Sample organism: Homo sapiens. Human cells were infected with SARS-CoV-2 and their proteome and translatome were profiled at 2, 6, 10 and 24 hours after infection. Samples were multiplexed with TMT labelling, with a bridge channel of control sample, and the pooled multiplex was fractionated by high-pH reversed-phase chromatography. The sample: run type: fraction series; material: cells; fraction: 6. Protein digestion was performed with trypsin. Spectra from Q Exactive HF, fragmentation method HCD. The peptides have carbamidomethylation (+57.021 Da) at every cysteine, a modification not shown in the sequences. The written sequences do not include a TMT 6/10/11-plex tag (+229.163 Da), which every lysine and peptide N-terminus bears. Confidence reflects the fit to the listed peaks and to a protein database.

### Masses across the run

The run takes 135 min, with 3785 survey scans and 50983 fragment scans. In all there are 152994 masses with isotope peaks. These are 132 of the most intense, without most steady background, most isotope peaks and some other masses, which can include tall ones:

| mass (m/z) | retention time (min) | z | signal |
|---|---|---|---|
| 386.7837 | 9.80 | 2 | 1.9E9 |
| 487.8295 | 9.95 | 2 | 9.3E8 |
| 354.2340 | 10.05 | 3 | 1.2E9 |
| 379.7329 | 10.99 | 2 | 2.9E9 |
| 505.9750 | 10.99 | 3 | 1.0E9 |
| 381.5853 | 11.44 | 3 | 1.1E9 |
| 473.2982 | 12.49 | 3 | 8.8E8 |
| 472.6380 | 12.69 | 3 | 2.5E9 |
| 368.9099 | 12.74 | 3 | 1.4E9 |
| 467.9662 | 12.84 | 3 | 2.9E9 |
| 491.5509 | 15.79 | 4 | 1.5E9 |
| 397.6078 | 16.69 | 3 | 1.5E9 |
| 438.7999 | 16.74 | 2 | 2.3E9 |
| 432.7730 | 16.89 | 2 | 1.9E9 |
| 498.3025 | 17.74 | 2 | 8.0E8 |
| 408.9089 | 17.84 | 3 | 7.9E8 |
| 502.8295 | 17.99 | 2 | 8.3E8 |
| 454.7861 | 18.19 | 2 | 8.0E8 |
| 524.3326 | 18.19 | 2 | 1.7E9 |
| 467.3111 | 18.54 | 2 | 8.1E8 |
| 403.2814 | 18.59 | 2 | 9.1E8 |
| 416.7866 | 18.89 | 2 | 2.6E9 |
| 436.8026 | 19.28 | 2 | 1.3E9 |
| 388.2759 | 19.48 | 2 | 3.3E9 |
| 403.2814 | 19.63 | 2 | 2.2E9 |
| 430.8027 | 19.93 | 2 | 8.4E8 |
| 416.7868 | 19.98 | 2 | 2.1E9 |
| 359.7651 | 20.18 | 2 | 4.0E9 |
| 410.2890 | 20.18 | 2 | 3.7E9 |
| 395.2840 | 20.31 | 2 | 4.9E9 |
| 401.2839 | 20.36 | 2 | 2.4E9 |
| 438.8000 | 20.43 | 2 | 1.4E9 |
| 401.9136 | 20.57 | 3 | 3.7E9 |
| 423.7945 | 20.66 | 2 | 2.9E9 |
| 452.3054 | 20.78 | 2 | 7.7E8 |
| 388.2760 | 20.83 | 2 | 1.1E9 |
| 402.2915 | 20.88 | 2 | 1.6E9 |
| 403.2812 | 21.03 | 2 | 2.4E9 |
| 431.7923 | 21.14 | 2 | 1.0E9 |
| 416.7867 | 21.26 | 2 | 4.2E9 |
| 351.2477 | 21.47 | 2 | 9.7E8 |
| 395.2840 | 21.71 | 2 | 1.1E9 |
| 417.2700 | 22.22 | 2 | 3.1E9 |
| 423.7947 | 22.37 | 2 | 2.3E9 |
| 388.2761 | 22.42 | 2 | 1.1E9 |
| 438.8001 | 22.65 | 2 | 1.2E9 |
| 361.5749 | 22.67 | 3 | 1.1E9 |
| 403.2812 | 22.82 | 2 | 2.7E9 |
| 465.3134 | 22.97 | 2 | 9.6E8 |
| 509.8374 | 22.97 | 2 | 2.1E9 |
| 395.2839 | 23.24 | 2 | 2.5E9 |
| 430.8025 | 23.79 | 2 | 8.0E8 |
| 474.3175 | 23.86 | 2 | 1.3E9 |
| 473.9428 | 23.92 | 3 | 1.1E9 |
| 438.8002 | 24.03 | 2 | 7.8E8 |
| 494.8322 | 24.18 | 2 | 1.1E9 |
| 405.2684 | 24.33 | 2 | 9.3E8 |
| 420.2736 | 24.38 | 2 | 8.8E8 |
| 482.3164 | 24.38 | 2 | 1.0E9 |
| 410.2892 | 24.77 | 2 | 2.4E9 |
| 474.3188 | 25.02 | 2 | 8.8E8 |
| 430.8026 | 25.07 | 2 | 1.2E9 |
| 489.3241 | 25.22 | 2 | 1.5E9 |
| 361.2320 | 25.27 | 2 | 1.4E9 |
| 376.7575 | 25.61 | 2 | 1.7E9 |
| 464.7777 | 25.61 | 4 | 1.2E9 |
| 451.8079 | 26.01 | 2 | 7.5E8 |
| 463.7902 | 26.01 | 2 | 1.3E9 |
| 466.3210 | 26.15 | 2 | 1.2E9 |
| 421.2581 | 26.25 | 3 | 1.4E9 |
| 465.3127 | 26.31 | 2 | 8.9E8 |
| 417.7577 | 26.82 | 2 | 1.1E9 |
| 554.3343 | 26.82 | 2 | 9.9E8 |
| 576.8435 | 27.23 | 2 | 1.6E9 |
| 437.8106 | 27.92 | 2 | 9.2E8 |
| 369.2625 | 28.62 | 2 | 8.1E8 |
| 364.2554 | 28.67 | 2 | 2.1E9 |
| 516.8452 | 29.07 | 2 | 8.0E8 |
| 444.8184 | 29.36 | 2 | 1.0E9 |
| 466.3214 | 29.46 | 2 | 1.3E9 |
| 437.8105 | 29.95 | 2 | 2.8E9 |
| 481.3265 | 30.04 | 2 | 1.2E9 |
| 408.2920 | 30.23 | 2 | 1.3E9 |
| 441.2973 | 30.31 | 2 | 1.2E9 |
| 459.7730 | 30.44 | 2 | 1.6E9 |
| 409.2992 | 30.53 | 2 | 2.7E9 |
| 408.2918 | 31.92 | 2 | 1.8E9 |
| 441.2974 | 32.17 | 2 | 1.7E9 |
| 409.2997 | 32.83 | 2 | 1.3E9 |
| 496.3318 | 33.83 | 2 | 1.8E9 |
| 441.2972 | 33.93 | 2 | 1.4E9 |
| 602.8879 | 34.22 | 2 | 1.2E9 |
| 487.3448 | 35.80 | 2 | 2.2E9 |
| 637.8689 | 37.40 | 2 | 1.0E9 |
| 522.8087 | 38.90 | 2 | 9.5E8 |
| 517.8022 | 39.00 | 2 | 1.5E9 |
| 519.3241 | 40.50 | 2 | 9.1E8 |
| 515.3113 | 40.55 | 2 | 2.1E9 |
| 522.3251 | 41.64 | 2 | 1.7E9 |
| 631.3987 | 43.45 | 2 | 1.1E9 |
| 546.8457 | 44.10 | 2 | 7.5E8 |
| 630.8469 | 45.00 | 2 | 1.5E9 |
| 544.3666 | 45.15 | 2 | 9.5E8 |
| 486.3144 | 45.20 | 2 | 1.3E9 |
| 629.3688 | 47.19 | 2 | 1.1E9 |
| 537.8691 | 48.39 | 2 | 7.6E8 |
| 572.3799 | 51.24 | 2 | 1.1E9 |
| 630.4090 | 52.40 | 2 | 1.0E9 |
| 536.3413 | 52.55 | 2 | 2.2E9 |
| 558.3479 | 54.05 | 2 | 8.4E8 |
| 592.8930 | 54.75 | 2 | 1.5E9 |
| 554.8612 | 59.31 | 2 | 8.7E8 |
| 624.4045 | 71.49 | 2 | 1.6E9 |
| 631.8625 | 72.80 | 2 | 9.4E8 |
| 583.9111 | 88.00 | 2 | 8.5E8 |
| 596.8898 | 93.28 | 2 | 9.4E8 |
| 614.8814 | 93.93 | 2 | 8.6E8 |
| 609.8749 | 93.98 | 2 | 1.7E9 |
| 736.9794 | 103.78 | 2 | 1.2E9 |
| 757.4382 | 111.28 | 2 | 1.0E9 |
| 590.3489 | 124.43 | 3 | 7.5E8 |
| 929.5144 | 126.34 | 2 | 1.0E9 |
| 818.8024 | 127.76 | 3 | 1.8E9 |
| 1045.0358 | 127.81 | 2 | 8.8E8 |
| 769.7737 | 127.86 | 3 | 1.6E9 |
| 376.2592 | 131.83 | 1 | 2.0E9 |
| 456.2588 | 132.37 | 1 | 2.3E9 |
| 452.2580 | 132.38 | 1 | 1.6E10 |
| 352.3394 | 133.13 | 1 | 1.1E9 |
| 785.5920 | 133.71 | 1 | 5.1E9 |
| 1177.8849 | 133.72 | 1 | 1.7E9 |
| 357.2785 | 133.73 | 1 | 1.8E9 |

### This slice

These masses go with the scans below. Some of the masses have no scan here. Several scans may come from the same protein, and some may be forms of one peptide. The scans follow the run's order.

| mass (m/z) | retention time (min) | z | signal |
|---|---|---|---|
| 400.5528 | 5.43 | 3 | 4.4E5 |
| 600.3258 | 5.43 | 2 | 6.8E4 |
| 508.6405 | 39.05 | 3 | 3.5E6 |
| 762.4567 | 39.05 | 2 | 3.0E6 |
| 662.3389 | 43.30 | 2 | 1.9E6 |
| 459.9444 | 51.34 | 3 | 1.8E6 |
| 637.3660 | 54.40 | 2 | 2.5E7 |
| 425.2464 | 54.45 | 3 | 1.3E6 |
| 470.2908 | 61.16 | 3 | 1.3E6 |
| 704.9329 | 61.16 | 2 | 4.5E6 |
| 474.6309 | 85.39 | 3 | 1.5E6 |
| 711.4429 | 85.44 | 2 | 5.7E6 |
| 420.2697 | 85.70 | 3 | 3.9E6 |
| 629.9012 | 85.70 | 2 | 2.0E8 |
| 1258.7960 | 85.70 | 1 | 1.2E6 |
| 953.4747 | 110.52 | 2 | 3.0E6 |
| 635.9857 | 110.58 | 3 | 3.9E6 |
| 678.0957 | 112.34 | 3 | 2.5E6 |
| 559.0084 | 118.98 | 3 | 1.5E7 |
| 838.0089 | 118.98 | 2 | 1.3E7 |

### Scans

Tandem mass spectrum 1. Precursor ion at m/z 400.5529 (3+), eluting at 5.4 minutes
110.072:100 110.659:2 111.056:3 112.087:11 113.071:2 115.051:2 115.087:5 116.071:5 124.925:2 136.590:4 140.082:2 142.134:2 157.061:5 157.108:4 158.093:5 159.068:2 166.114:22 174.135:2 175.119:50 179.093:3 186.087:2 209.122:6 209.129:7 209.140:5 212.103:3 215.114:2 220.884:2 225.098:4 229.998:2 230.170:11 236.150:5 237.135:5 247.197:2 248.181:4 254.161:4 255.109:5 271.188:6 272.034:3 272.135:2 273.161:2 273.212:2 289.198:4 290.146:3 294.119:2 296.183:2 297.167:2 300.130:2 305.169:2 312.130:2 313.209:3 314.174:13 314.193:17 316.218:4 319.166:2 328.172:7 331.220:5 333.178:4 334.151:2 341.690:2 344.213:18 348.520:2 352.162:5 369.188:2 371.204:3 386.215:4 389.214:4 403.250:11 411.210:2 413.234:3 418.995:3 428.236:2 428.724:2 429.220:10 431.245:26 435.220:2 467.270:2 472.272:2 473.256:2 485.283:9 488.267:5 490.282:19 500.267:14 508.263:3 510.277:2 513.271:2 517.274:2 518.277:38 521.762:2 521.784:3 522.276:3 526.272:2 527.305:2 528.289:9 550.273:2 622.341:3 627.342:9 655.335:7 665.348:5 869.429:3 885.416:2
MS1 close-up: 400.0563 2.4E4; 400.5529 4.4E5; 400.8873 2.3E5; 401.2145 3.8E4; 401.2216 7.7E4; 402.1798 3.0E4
Fragment annotation: 110.072 (imm H), 112.087 (imm R-NH3), 157.108 (y1-H2O), 158.093 (y1-NH3), 166.114 (y2^2+), 175.119 (y1), 209.140 (int HV-CO), 215.114 (y3-NH3^2+), 225.098 (int SH), 230.170 (intact tag), 237.135 (int HV), 272.135 (int DR), 273.161 (y4^2+), 294.119 (int SSH-H2O), 312.130 (int SSH), 313.209 (y2-H2O), 314.193 (y2-NH3), 316.218 (a1), 319.166 (b4-H2O^2+), 328.172 (b4^2+), 331.220 (y2), 333.178 (y5-NH3^2+), 341.690 (y5^2+), 344.213 (b1), 352.162 (int HVD), 371.204 (int VDR), 403.250 (a2), 413.234 (b2-H2O), 428.236 (y3-H2O), 428.724 (y7^2+), 429.220 (y3-NH3), 431.245 (b2), 435.220 (b6^2+), 490.282 (a3), 500.267 (b3-H2O), 508.263 (int HVDR), 513.271 (b7^2+), 518.277 (b3), 527.305 (y4-H2O), 528.289 (y4-NH3), 627.342 (a4), 655.335 (b4), 665.348 (y5-NH3), 869.429 (b6)
Plausible peptides:
1. NSSHVDRR - 99%
Source protein: Pleckstrin homology domain-containing family A member 7 (PLEKHA7, Q6IQ23)

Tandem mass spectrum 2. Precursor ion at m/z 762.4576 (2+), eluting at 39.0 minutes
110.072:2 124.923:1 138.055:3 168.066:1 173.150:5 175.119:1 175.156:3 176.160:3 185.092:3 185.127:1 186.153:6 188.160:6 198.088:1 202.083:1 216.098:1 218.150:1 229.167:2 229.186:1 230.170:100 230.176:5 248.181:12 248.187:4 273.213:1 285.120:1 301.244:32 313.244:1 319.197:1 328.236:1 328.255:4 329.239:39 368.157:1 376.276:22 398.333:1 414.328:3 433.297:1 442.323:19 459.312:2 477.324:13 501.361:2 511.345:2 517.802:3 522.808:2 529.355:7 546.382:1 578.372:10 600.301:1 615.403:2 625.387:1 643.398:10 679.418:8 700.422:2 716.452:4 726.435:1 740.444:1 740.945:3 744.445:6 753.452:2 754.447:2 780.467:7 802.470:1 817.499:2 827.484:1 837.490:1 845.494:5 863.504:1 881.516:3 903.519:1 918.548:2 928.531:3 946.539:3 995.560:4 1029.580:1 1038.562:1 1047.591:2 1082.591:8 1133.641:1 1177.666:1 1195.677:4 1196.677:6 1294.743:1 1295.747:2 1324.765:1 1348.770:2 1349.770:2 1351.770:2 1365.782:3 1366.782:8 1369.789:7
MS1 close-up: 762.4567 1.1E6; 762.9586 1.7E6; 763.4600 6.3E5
Fragment annotation: 198.088 (int NT-H2O), 202.083 (int SN), 216.098 (int NT), 230.170 (intact tag), 301.244 (a1), 329.239 (b1), 376.276 (y1), 414.328 (a2), 442.323 (b2), 459.312 (y2-H2O), 477.324 (y2), 501.361 (a3), 511.345 (b3-H2O), 529.355 (b3), 578.372 (y3), 615.403 (a4), 625.387 (b4-H2O), 643.398 (b4), 679.418 (y4), 716.452 (a5), 726.435 (b5-H2O), 744.445 (b5), 753.452 (parent-H2O^2+), 780.467 (y5), 817.499 (a6), 827.484 (b6-H2O), 845.494 (b6), 863.504 (y6-H2O), 881.516 (y6), 918.548 (a7), 928.531 (b7-H2O), 946.539 (b7), 995.560 (y7), 1029.580 (b8-H2O), 1047.591 (b8), 1082.591 (y8), 1177.666 (y9-H2O), 1195.677 (y9), 1196.677 (y9 M+1)
Plausible peptides:
1. VLSNTTTTTK - 99%
Source protein: NBAS subunit of NRZ tethering complex (NBAS, A2RRP1)

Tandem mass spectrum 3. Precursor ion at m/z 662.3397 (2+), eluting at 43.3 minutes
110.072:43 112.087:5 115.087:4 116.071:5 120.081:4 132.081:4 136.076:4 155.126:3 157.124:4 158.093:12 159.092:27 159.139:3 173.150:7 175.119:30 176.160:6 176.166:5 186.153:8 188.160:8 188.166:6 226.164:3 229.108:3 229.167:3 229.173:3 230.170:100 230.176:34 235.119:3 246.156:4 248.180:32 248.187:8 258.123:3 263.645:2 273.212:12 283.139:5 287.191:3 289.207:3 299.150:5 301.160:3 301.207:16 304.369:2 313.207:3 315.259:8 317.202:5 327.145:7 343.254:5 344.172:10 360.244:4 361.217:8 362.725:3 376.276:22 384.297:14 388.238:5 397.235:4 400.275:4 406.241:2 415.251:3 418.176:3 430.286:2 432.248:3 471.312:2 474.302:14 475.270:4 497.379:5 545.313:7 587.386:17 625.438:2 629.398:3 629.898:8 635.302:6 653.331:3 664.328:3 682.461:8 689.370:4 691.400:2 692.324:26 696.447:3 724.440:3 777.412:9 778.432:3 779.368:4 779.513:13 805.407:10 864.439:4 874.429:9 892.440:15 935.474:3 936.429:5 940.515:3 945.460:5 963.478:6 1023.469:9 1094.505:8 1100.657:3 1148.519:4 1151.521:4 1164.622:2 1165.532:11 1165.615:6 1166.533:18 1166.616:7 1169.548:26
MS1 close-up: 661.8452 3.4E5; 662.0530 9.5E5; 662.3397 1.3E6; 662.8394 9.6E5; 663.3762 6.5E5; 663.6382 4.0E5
Fragment annotation: 112.087 (imm R-NH3), 158.093 (y1-NH3), 159.092 (imm W), 175.119 (y1), 230.170 (intact tag), 273.212 (a1), 301.207 (b1), 344.172 (y2-NH3), 360.244 (a2), 388.238 (b2), 418.176 (int SCGL), 475.270 (b3), 635.302 (b4), 653.331 (parent-H2O^2+), 664.328 (a5), 689.370 (y6), 692.324 (b5), 777.412 (a6), 805.407 (b6), 864.439 (a7), 874.429 (b7-H2O), 892.440 (b7), 936.429 (y8), 945.460 (b8-H2O), 963.478 (b8), 1023.469 (y9)
Plausible peptides:
1. ASSCGLSAWR - 99%
Source protein: NBAS subunit of NRZ tethering complex (NBAS, A2RRP1)

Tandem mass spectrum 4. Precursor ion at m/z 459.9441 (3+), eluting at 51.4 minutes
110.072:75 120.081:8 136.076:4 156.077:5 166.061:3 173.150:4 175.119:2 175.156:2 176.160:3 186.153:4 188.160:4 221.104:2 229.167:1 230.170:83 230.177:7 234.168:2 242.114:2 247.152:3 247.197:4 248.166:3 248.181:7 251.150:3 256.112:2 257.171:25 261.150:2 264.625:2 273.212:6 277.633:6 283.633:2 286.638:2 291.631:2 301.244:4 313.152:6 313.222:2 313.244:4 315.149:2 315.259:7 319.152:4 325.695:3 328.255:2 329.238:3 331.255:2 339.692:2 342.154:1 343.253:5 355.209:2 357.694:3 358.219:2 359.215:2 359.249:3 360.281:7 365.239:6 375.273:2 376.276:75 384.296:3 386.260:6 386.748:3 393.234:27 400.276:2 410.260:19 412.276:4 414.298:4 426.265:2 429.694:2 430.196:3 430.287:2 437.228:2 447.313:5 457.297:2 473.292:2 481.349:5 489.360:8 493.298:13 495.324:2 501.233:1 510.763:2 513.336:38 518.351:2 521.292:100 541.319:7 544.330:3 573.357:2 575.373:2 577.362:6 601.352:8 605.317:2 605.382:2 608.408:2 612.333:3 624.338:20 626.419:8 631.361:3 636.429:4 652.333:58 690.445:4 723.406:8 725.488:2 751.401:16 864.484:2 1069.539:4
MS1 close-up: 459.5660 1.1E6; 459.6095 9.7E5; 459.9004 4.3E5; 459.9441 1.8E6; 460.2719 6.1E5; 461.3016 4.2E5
Fragment annotation: 110.072 (imm H), 136.076 (imm Y), 230.170 (intact tag), 251.150 (int IH), 257.171 (y2^2+), 359.249 (y1-NH3), 365.239 (a1), 376.276 (y1), 393.234 (b1), 493.298 (a2), 495.324 (y2-H2O), 513.336 (y2), 521.292 (b2), 608.408 (y3-H2O), 624.338 (a3), 626.419 (y3), 652.333 (b3), 723.406 (a4), 725.488 (y4), 751.401 (b4), 864.484 (b5)
Plausible peptides:
1. YQMVIHK as its M+1 isotope - 99%
Source protein: Arginyl-tRNA--protein transferase 1 (ATE1, O95260)

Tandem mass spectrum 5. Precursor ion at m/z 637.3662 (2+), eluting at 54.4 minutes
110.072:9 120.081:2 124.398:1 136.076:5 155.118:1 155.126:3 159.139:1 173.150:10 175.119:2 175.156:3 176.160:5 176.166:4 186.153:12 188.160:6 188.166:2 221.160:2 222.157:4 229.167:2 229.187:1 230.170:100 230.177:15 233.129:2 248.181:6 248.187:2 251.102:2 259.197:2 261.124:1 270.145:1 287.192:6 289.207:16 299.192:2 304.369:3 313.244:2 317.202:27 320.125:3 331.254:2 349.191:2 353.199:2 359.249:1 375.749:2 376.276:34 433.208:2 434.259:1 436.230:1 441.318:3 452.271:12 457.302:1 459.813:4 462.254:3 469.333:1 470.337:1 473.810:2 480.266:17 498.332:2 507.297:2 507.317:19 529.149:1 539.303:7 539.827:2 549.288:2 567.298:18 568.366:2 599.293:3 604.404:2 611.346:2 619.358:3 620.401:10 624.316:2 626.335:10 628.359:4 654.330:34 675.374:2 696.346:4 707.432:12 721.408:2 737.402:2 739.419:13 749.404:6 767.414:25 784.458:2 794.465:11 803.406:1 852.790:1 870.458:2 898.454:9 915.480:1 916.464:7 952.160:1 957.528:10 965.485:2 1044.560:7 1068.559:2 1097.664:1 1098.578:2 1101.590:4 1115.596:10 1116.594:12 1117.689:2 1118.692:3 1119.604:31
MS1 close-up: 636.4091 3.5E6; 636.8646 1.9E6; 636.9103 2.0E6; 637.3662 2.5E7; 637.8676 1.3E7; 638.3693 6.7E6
Fragment annotation: 136.076 (imm Y), 230.170 (intact tag), 251.102 (int YS), 289.207 (a1), 317.202 (b1), 359.249 (y1-NH3), 376.276 (y1), 452.271 (a2), 462.254 (b2-H2O), 480.266 (b2), 507.317 (y2), 539.303 (a3), 549.288 (b3-H2O), 567.298 (b3), 620.401 (y3), 626.335 (a4), 628.359 (parent-H2O^2+), 654.330 (b4), 707.432 (y4), 739.419 (a5), 749.404 (b5-H2O), 767.414 (b5), 794.465 (y5), 870.458 (a6), 898.454 (b6), 957.528 (y6)
Plausible peptides:
1. SYSSLMK - 99%
Source protein: Coiled-coil domain-containing protein 25 (CCDC25, Q86WR0)

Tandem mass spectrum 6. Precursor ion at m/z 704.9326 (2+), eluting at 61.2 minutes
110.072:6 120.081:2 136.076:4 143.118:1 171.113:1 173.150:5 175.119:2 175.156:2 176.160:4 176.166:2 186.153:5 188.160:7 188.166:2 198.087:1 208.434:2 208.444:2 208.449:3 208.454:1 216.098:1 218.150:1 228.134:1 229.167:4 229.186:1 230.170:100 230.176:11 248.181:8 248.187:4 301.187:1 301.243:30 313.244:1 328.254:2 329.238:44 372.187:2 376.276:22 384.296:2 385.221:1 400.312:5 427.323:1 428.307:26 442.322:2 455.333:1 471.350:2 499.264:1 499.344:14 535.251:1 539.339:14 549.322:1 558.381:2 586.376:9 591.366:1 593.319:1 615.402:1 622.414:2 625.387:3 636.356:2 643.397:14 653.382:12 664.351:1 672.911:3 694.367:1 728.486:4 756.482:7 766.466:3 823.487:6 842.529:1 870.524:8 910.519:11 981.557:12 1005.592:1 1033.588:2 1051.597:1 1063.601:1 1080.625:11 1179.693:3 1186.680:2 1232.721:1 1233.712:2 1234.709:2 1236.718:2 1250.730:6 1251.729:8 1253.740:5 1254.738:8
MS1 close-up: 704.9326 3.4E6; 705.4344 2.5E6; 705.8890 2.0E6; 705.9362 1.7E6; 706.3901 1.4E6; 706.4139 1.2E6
Fragment annotation: 136.076 (imm Y), 143.118 (int VA-CO), 171.113 (int VA), 198.087 (int ASG-H2O), 216.098 (int ASG), 228.134 (int LN), 230.170 (intact tag), 301.243 (a1), 329.238 (b1), 372.187 (int SGLN), 376.276 (y1), 400.312 (a2), 428.307 (b2), 471.350 (a3), 499.344 (b3), 539.339 (y2), 558.381 (a4), 586.376 (b4), 615.402 (a5), 625.387 (b5-H2O), 636.356 (y3-NH3), 643.397 (b5), 653.382 (y3), 728.486 (a6), 756.482 (b6), 766.466 (y4), 823.487 (y5), 842.529 (a7), 870.524 (b7), 910.519 (y6), 981.557 (y7), 1005.592 (a8), 1033.588 (b8), 1063.601 (y8-NH3), 1080.625 (y8)
Plausible peptides:
1. VVASGLNYK - 99%
Source protein: NBAS subunit of NRZ tethering complex (NBAS, A2RRP1)

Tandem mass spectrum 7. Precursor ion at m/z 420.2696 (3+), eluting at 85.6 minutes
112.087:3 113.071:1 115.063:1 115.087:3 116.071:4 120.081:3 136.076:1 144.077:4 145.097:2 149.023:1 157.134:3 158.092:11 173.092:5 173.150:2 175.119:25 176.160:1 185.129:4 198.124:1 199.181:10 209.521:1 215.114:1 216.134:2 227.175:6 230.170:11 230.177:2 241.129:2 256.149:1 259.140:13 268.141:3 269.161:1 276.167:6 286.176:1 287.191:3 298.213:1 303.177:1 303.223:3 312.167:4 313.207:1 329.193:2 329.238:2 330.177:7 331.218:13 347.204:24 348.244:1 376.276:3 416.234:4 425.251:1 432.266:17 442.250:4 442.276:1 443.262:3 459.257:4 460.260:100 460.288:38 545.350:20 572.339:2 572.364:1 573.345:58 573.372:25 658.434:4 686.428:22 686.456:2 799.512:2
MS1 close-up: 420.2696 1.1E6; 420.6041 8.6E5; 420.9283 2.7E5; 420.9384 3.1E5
Fragment annotation: 112.087 (imm R-NH3), 145.097 (int AT-CO), 157.134 (int LA-CO), 158.092 (y1-NH3), 173.092 (int AT), 175.119 (y1), 185.129 (int LA), 199.181 (int II-CO), 227.175 (int II), 230.170 (intact tag), 259.140 (y2-NH3), 276.167 (y2), 286.176 (int LAT), 287.191 (y5^2+), 298.213 (int ILA), 303.223 (a1), 329.193 (y3-H2O), 330.177 (y3-NH3), 331.218 (b1), 347.204 (y3), 432.266 (a2), 442.250 (b2-H2O), 442.276 (y4-H2O), 443.262 (y4-NH3), 460.260 (b2), 460.288 (y4), 545.350 (a3), 573.345 (b3), 573.372 (y5), 658.434 (a4), 686.428 (b4), 686.456 (y6), 799.512 (b5)
Plausible peptides:
1. TEIIILATR - 99%
Source protein: Small ribosomal subunit protein uS3 (RPS3, P23396)

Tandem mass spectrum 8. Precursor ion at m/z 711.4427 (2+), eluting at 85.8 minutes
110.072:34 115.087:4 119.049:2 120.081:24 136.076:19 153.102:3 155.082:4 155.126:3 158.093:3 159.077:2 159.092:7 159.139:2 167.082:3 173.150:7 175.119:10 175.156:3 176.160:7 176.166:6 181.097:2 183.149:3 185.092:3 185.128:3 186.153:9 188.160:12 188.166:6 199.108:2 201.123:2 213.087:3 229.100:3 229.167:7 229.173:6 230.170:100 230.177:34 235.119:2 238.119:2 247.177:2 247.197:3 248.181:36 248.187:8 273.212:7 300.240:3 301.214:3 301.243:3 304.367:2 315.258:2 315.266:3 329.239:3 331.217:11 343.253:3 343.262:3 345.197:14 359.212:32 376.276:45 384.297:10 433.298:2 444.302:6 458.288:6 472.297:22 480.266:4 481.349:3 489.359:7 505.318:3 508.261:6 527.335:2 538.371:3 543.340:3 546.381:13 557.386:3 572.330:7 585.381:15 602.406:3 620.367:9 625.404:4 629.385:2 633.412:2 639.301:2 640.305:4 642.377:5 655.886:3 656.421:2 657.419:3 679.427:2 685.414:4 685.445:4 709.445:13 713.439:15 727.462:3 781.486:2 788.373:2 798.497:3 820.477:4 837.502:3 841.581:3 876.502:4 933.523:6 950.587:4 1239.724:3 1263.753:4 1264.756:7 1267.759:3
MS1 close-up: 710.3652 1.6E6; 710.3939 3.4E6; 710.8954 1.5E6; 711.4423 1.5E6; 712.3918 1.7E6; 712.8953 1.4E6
Fragment annotation: 136.076 (imm Y), 230.170 (intact tag), 331.217 (a1), 359.212 (b1), 376.276 (y1), 444.302 (a2), 472.297 (b2), 489.359 (y2), 546.381 (y3), 557.386 (a3), 585.381 (b3), 685.445 (a4), 709.445 (y4), 713.439 (b4), 820.477 (y5-NH3), 837.502 (y5), 876.502 (b5), 933.523 (b6), 950.587 (y6)
Plausible peptides:
1. ELLQYGLK - 99%
Source protein: NBAS subunit of NRZ tethering complex (NBAS, A2RRP1)

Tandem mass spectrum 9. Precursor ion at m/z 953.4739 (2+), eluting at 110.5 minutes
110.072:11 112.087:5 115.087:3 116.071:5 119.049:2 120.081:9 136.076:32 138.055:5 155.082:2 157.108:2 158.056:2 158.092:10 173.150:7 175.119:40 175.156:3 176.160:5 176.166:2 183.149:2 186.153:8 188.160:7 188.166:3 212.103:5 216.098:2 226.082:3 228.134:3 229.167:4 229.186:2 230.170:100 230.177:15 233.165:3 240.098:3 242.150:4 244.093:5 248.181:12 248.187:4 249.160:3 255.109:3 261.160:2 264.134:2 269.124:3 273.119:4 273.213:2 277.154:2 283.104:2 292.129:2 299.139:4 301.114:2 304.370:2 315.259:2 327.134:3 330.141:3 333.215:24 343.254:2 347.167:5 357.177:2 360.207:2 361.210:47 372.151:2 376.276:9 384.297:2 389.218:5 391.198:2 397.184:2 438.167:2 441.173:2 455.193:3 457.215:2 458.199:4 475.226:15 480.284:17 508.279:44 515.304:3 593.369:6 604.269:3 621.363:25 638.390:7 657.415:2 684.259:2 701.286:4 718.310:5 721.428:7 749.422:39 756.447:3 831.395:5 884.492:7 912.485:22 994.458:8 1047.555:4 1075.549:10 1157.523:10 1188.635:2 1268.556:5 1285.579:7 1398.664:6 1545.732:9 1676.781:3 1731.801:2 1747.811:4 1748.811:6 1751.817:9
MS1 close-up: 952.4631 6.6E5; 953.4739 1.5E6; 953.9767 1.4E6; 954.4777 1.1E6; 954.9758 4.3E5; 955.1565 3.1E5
Fragment annotation: 112.087 (imm R-NH3), 120.081 (imm F), 136.076 (imm Y), 157.108 (y1-H2O), 158.092 (y1-NH3), 175.119 (y1), 216.098 (int NE-CO), 226.082 (int NE-H2O), 228.134 (int LN), 230.170 (intact tag), 233.165 (int FL-CO), 242.150 (int LQ), 244.093 (int NE), 249.160 (int YL-CO), 261.160 (int FL), 264.134 (int QY-CO), 273.119 (y2-NH3), 277.154 (int YL), 292.129 (int QY), 299.139 (int YY-CO), 301.114 (int QGD), 327.134 (int YY), 330.141 (y3-NH3), 333.215 (a1), 347.167 (y3), 357.177 (int LNE), 361.210 (b1), 372.151 (int NEQ), 389.218 (int FLQ), 391.198 (int YLN), 455.193 (int QYY), 457.215 (y4-H2O), 458.199 (y4-NH3), 475.226 (y4), 480.284 (a2), 508.279 (b2), 593.369 (a3), 604.269 (y5), 621.363 (b3), 701.286 (y6-NH3), 718.310 (y6), 721.428 (a4), 749.422 (b4), 831.395 (y7), 884.492 (a5), 912.485 (b5), 994.458 (y8), 1047.555 (a6), 1075.549 (b6), 1157.523 (y9), 1188.635 (b7), 1268.556 (y10-NH3), 1285.579 (y10), 1398.664 (y11), 1545.732 (y12)
Plausible peptides:
1. MFLQYYLNEQGDR - 99%
Source protein: H/ACA ribonucleoprotein complex subunit 3 (NOP10, Q9NPE3)

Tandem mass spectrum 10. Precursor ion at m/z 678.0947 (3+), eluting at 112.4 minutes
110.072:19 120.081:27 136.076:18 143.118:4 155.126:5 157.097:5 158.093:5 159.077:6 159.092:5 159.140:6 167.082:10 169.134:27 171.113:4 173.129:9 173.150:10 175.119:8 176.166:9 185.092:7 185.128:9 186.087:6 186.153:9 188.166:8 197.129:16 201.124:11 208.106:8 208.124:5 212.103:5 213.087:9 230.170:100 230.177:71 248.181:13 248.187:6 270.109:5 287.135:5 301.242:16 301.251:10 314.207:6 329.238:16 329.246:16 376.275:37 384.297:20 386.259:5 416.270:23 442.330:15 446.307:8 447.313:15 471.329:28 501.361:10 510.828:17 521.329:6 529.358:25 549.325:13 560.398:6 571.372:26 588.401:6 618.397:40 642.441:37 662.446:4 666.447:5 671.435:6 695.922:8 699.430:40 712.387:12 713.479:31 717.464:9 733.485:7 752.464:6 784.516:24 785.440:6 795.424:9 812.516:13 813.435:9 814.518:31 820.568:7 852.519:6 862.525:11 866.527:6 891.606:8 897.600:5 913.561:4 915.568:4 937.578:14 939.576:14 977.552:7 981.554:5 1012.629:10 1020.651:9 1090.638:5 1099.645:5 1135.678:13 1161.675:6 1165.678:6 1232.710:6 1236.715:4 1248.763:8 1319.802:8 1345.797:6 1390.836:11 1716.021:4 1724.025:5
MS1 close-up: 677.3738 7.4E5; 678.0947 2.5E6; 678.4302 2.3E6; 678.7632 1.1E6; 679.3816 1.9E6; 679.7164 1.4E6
Fragment annotation: 230.170 (intact tag), 301.242 (a1), 314.207 (int SIL), 329.238 (b1), 376.275 (y1), 416.270 (b2), 446.307 (y4^2+), 501.361 (a3), 510.828 (y5^2+), 529.358 (b3), 642.441 (b4), 695.922 (y9^2+), 713.479 (b5), 752.464 (y10^2+), 784.516 (b6), 820.568 (y3), 852.519 (y12^2+), 891.606 (y4), 897.600 (b7), 1012.629 (b8), 1020.651 (y5), 1135.678 (y6), 1248.763 (y7), 1319.802 (y8), 1390.836 (y9)
Plausible peptides:
1. VSILAAIDEASKK - 99%
Source protein: Apolipoprotein A-I (APOA1, P15497, Bos taurus), a common contaminant

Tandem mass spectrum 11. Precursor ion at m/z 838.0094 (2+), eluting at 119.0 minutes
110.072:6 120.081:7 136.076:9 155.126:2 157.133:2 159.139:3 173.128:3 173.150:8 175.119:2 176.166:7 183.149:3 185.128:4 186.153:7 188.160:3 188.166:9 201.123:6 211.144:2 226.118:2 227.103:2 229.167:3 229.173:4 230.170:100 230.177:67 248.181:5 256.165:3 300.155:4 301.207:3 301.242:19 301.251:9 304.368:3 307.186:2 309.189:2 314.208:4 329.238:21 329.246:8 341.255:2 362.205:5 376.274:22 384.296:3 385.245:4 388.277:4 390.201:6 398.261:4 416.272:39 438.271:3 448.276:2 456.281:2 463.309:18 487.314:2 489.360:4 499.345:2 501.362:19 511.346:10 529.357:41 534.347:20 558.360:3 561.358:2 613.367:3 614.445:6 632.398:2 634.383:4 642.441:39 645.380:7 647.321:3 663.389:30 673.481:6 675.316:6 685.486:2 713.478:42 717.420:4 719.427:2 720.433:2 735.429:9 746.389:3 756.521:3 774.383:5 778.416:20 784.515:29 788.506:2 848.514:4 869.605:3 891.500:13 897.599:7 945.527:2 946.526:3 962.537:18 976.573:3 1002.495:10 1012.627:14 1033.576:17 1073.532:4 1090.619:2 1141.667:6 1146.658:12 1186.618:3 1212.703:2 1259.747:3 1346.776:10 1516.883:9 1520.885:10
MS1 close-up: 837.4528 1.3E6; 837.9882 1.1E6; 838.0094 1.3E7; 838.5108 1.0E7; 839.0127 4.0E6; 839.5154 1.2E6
Relative to scan 10, the neutral mass is about 357.26 Da lighter. Recurring here: that scan's b2, b3, b4, b5, b6, b7, b8 and y1. Moved by the same mass: that scan's y3 to 463.309 (y2 here), y4 to 534.347 (y3 here), y5 to 663.389 (y4 here), y6 to 778.416 (y5 here), y7 to 891.500 (y6 here).
Fragment annotation: 157.133 (int LA-CO), 173.128 (int SI-CO), 185.128 (int LA), 201.123 (int SI), 230.170 (intact tag), 256.165 (int LAA), 300.155 (int AID), 301.242 (a1), 314.208 (int SIL), 329.238 (b1), 376.274 (y1), 385.245 (int SILA), 388.277 (a2), 398.261 (b2-H2O), 416.272 (b2), 463.309 (y2), 501.362 (a3), 511.346 (b3-H2O), 529.357 (b3), 534.347 (y3), 614.445 (a4), 642.441 (b4), 645.380 (y4-H2O), 663.389 (y4), 685.486 (a5), 713.478 (b5), 756.521 (a6), 778.416 (y5), 784.515 (b6), 869.605 (a7), 891.500 (y6), 897.599 (b7), 962.537 (y7), 1012.627 (b8), 1033.576 (y8), 1141.667 (b9), 1146.658 (y9), 1212.703 (b10), 1259.747 (y10), 1346.776 (y11)
Plausible peptides:
1. VSILAAIDEASK - 99%
Source protein: Apolipoprotein A-I (APOA1, P15497, Bos taurus), a common contaminant

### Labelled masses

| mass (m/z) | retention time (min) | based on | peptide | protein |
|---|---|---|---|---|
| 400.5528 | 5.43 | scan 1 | NSSHVDRR | PLEKHA7 |
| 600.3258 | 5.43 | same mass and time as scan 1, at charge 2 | NSSHVDRR | PLEKHA7 |
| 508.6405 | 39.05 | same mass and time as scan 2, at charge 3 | VLSNTTTTTK | NBAS |
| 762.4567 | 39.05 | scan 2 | VLSNTTTTTK | NBAS |
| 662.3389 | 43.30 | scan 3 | ASSCGLSAWR | NBAS |
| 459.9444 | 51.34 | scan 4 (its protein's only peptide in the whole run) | YQMVIHK as its M+1 isotope | ATE1 (rests on one peptide) |
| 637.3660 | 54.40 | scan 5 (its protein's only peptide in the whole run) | SYSSLMK | CCDC25 (rests on one peptide) |
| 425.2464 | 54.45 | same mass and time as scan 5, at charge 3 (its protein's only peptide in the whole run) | SYSSLMK | CCDC25 (rests on one peptide) |
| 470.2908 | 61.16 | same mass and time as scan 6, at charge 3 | VVASGLNYK | NBAS |
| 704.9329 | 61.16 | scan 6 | VVASGLNYK | NBAS |
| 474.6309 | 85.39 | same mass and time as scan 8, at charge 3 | ELLQYGLK | NBAS |
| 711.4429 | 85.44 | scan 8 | ELLQYGLK | NBAS |
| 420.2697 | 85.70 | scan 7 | TEIIILATR | RPS3 |
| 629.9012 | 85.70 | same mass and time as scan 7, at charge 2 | TEIIILATR | RPS3 |
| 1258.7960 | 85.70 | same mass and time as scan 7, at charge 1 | TEIIILATR | RPS3 |
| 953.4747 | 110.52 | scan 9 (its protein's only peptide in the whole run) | MFLQYYLNEQGDR | NOP10 (rests on one peptide) |
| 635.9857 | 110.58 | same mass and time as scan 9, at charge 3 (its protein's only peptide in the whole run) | MFLQYYLNEQGDR | NOP10 (rests on one peptide) |
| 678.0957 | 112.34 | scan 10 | VSILAAIDEASKK | APOA1 of Bos taurus, a contaminant |
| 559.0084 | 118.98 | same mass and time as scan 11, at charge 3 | VSILAAIDEASK | APOA1 of Bos taurus, a contaminant |
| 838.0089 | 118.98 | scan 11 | VSILAAIDEASK | APOA1 of Bos taurus, a contaminant |

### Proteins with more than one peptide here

- Scans 2, 3, 6 and 8: 4 peptides of NBAS subunit of NRZ tethering complex (NBAS, A2RRP1). These scans cover residues 266-275, 601-608, 1417-1426 and 1793-1801 of its 2371 residues.
- Scans 10 and 11: 2 peptides of Apolipoprotein A-I (APOA1, P15497, Bos taurus), a common contaminant. These scans cover residues 249-261 of its 265 residues.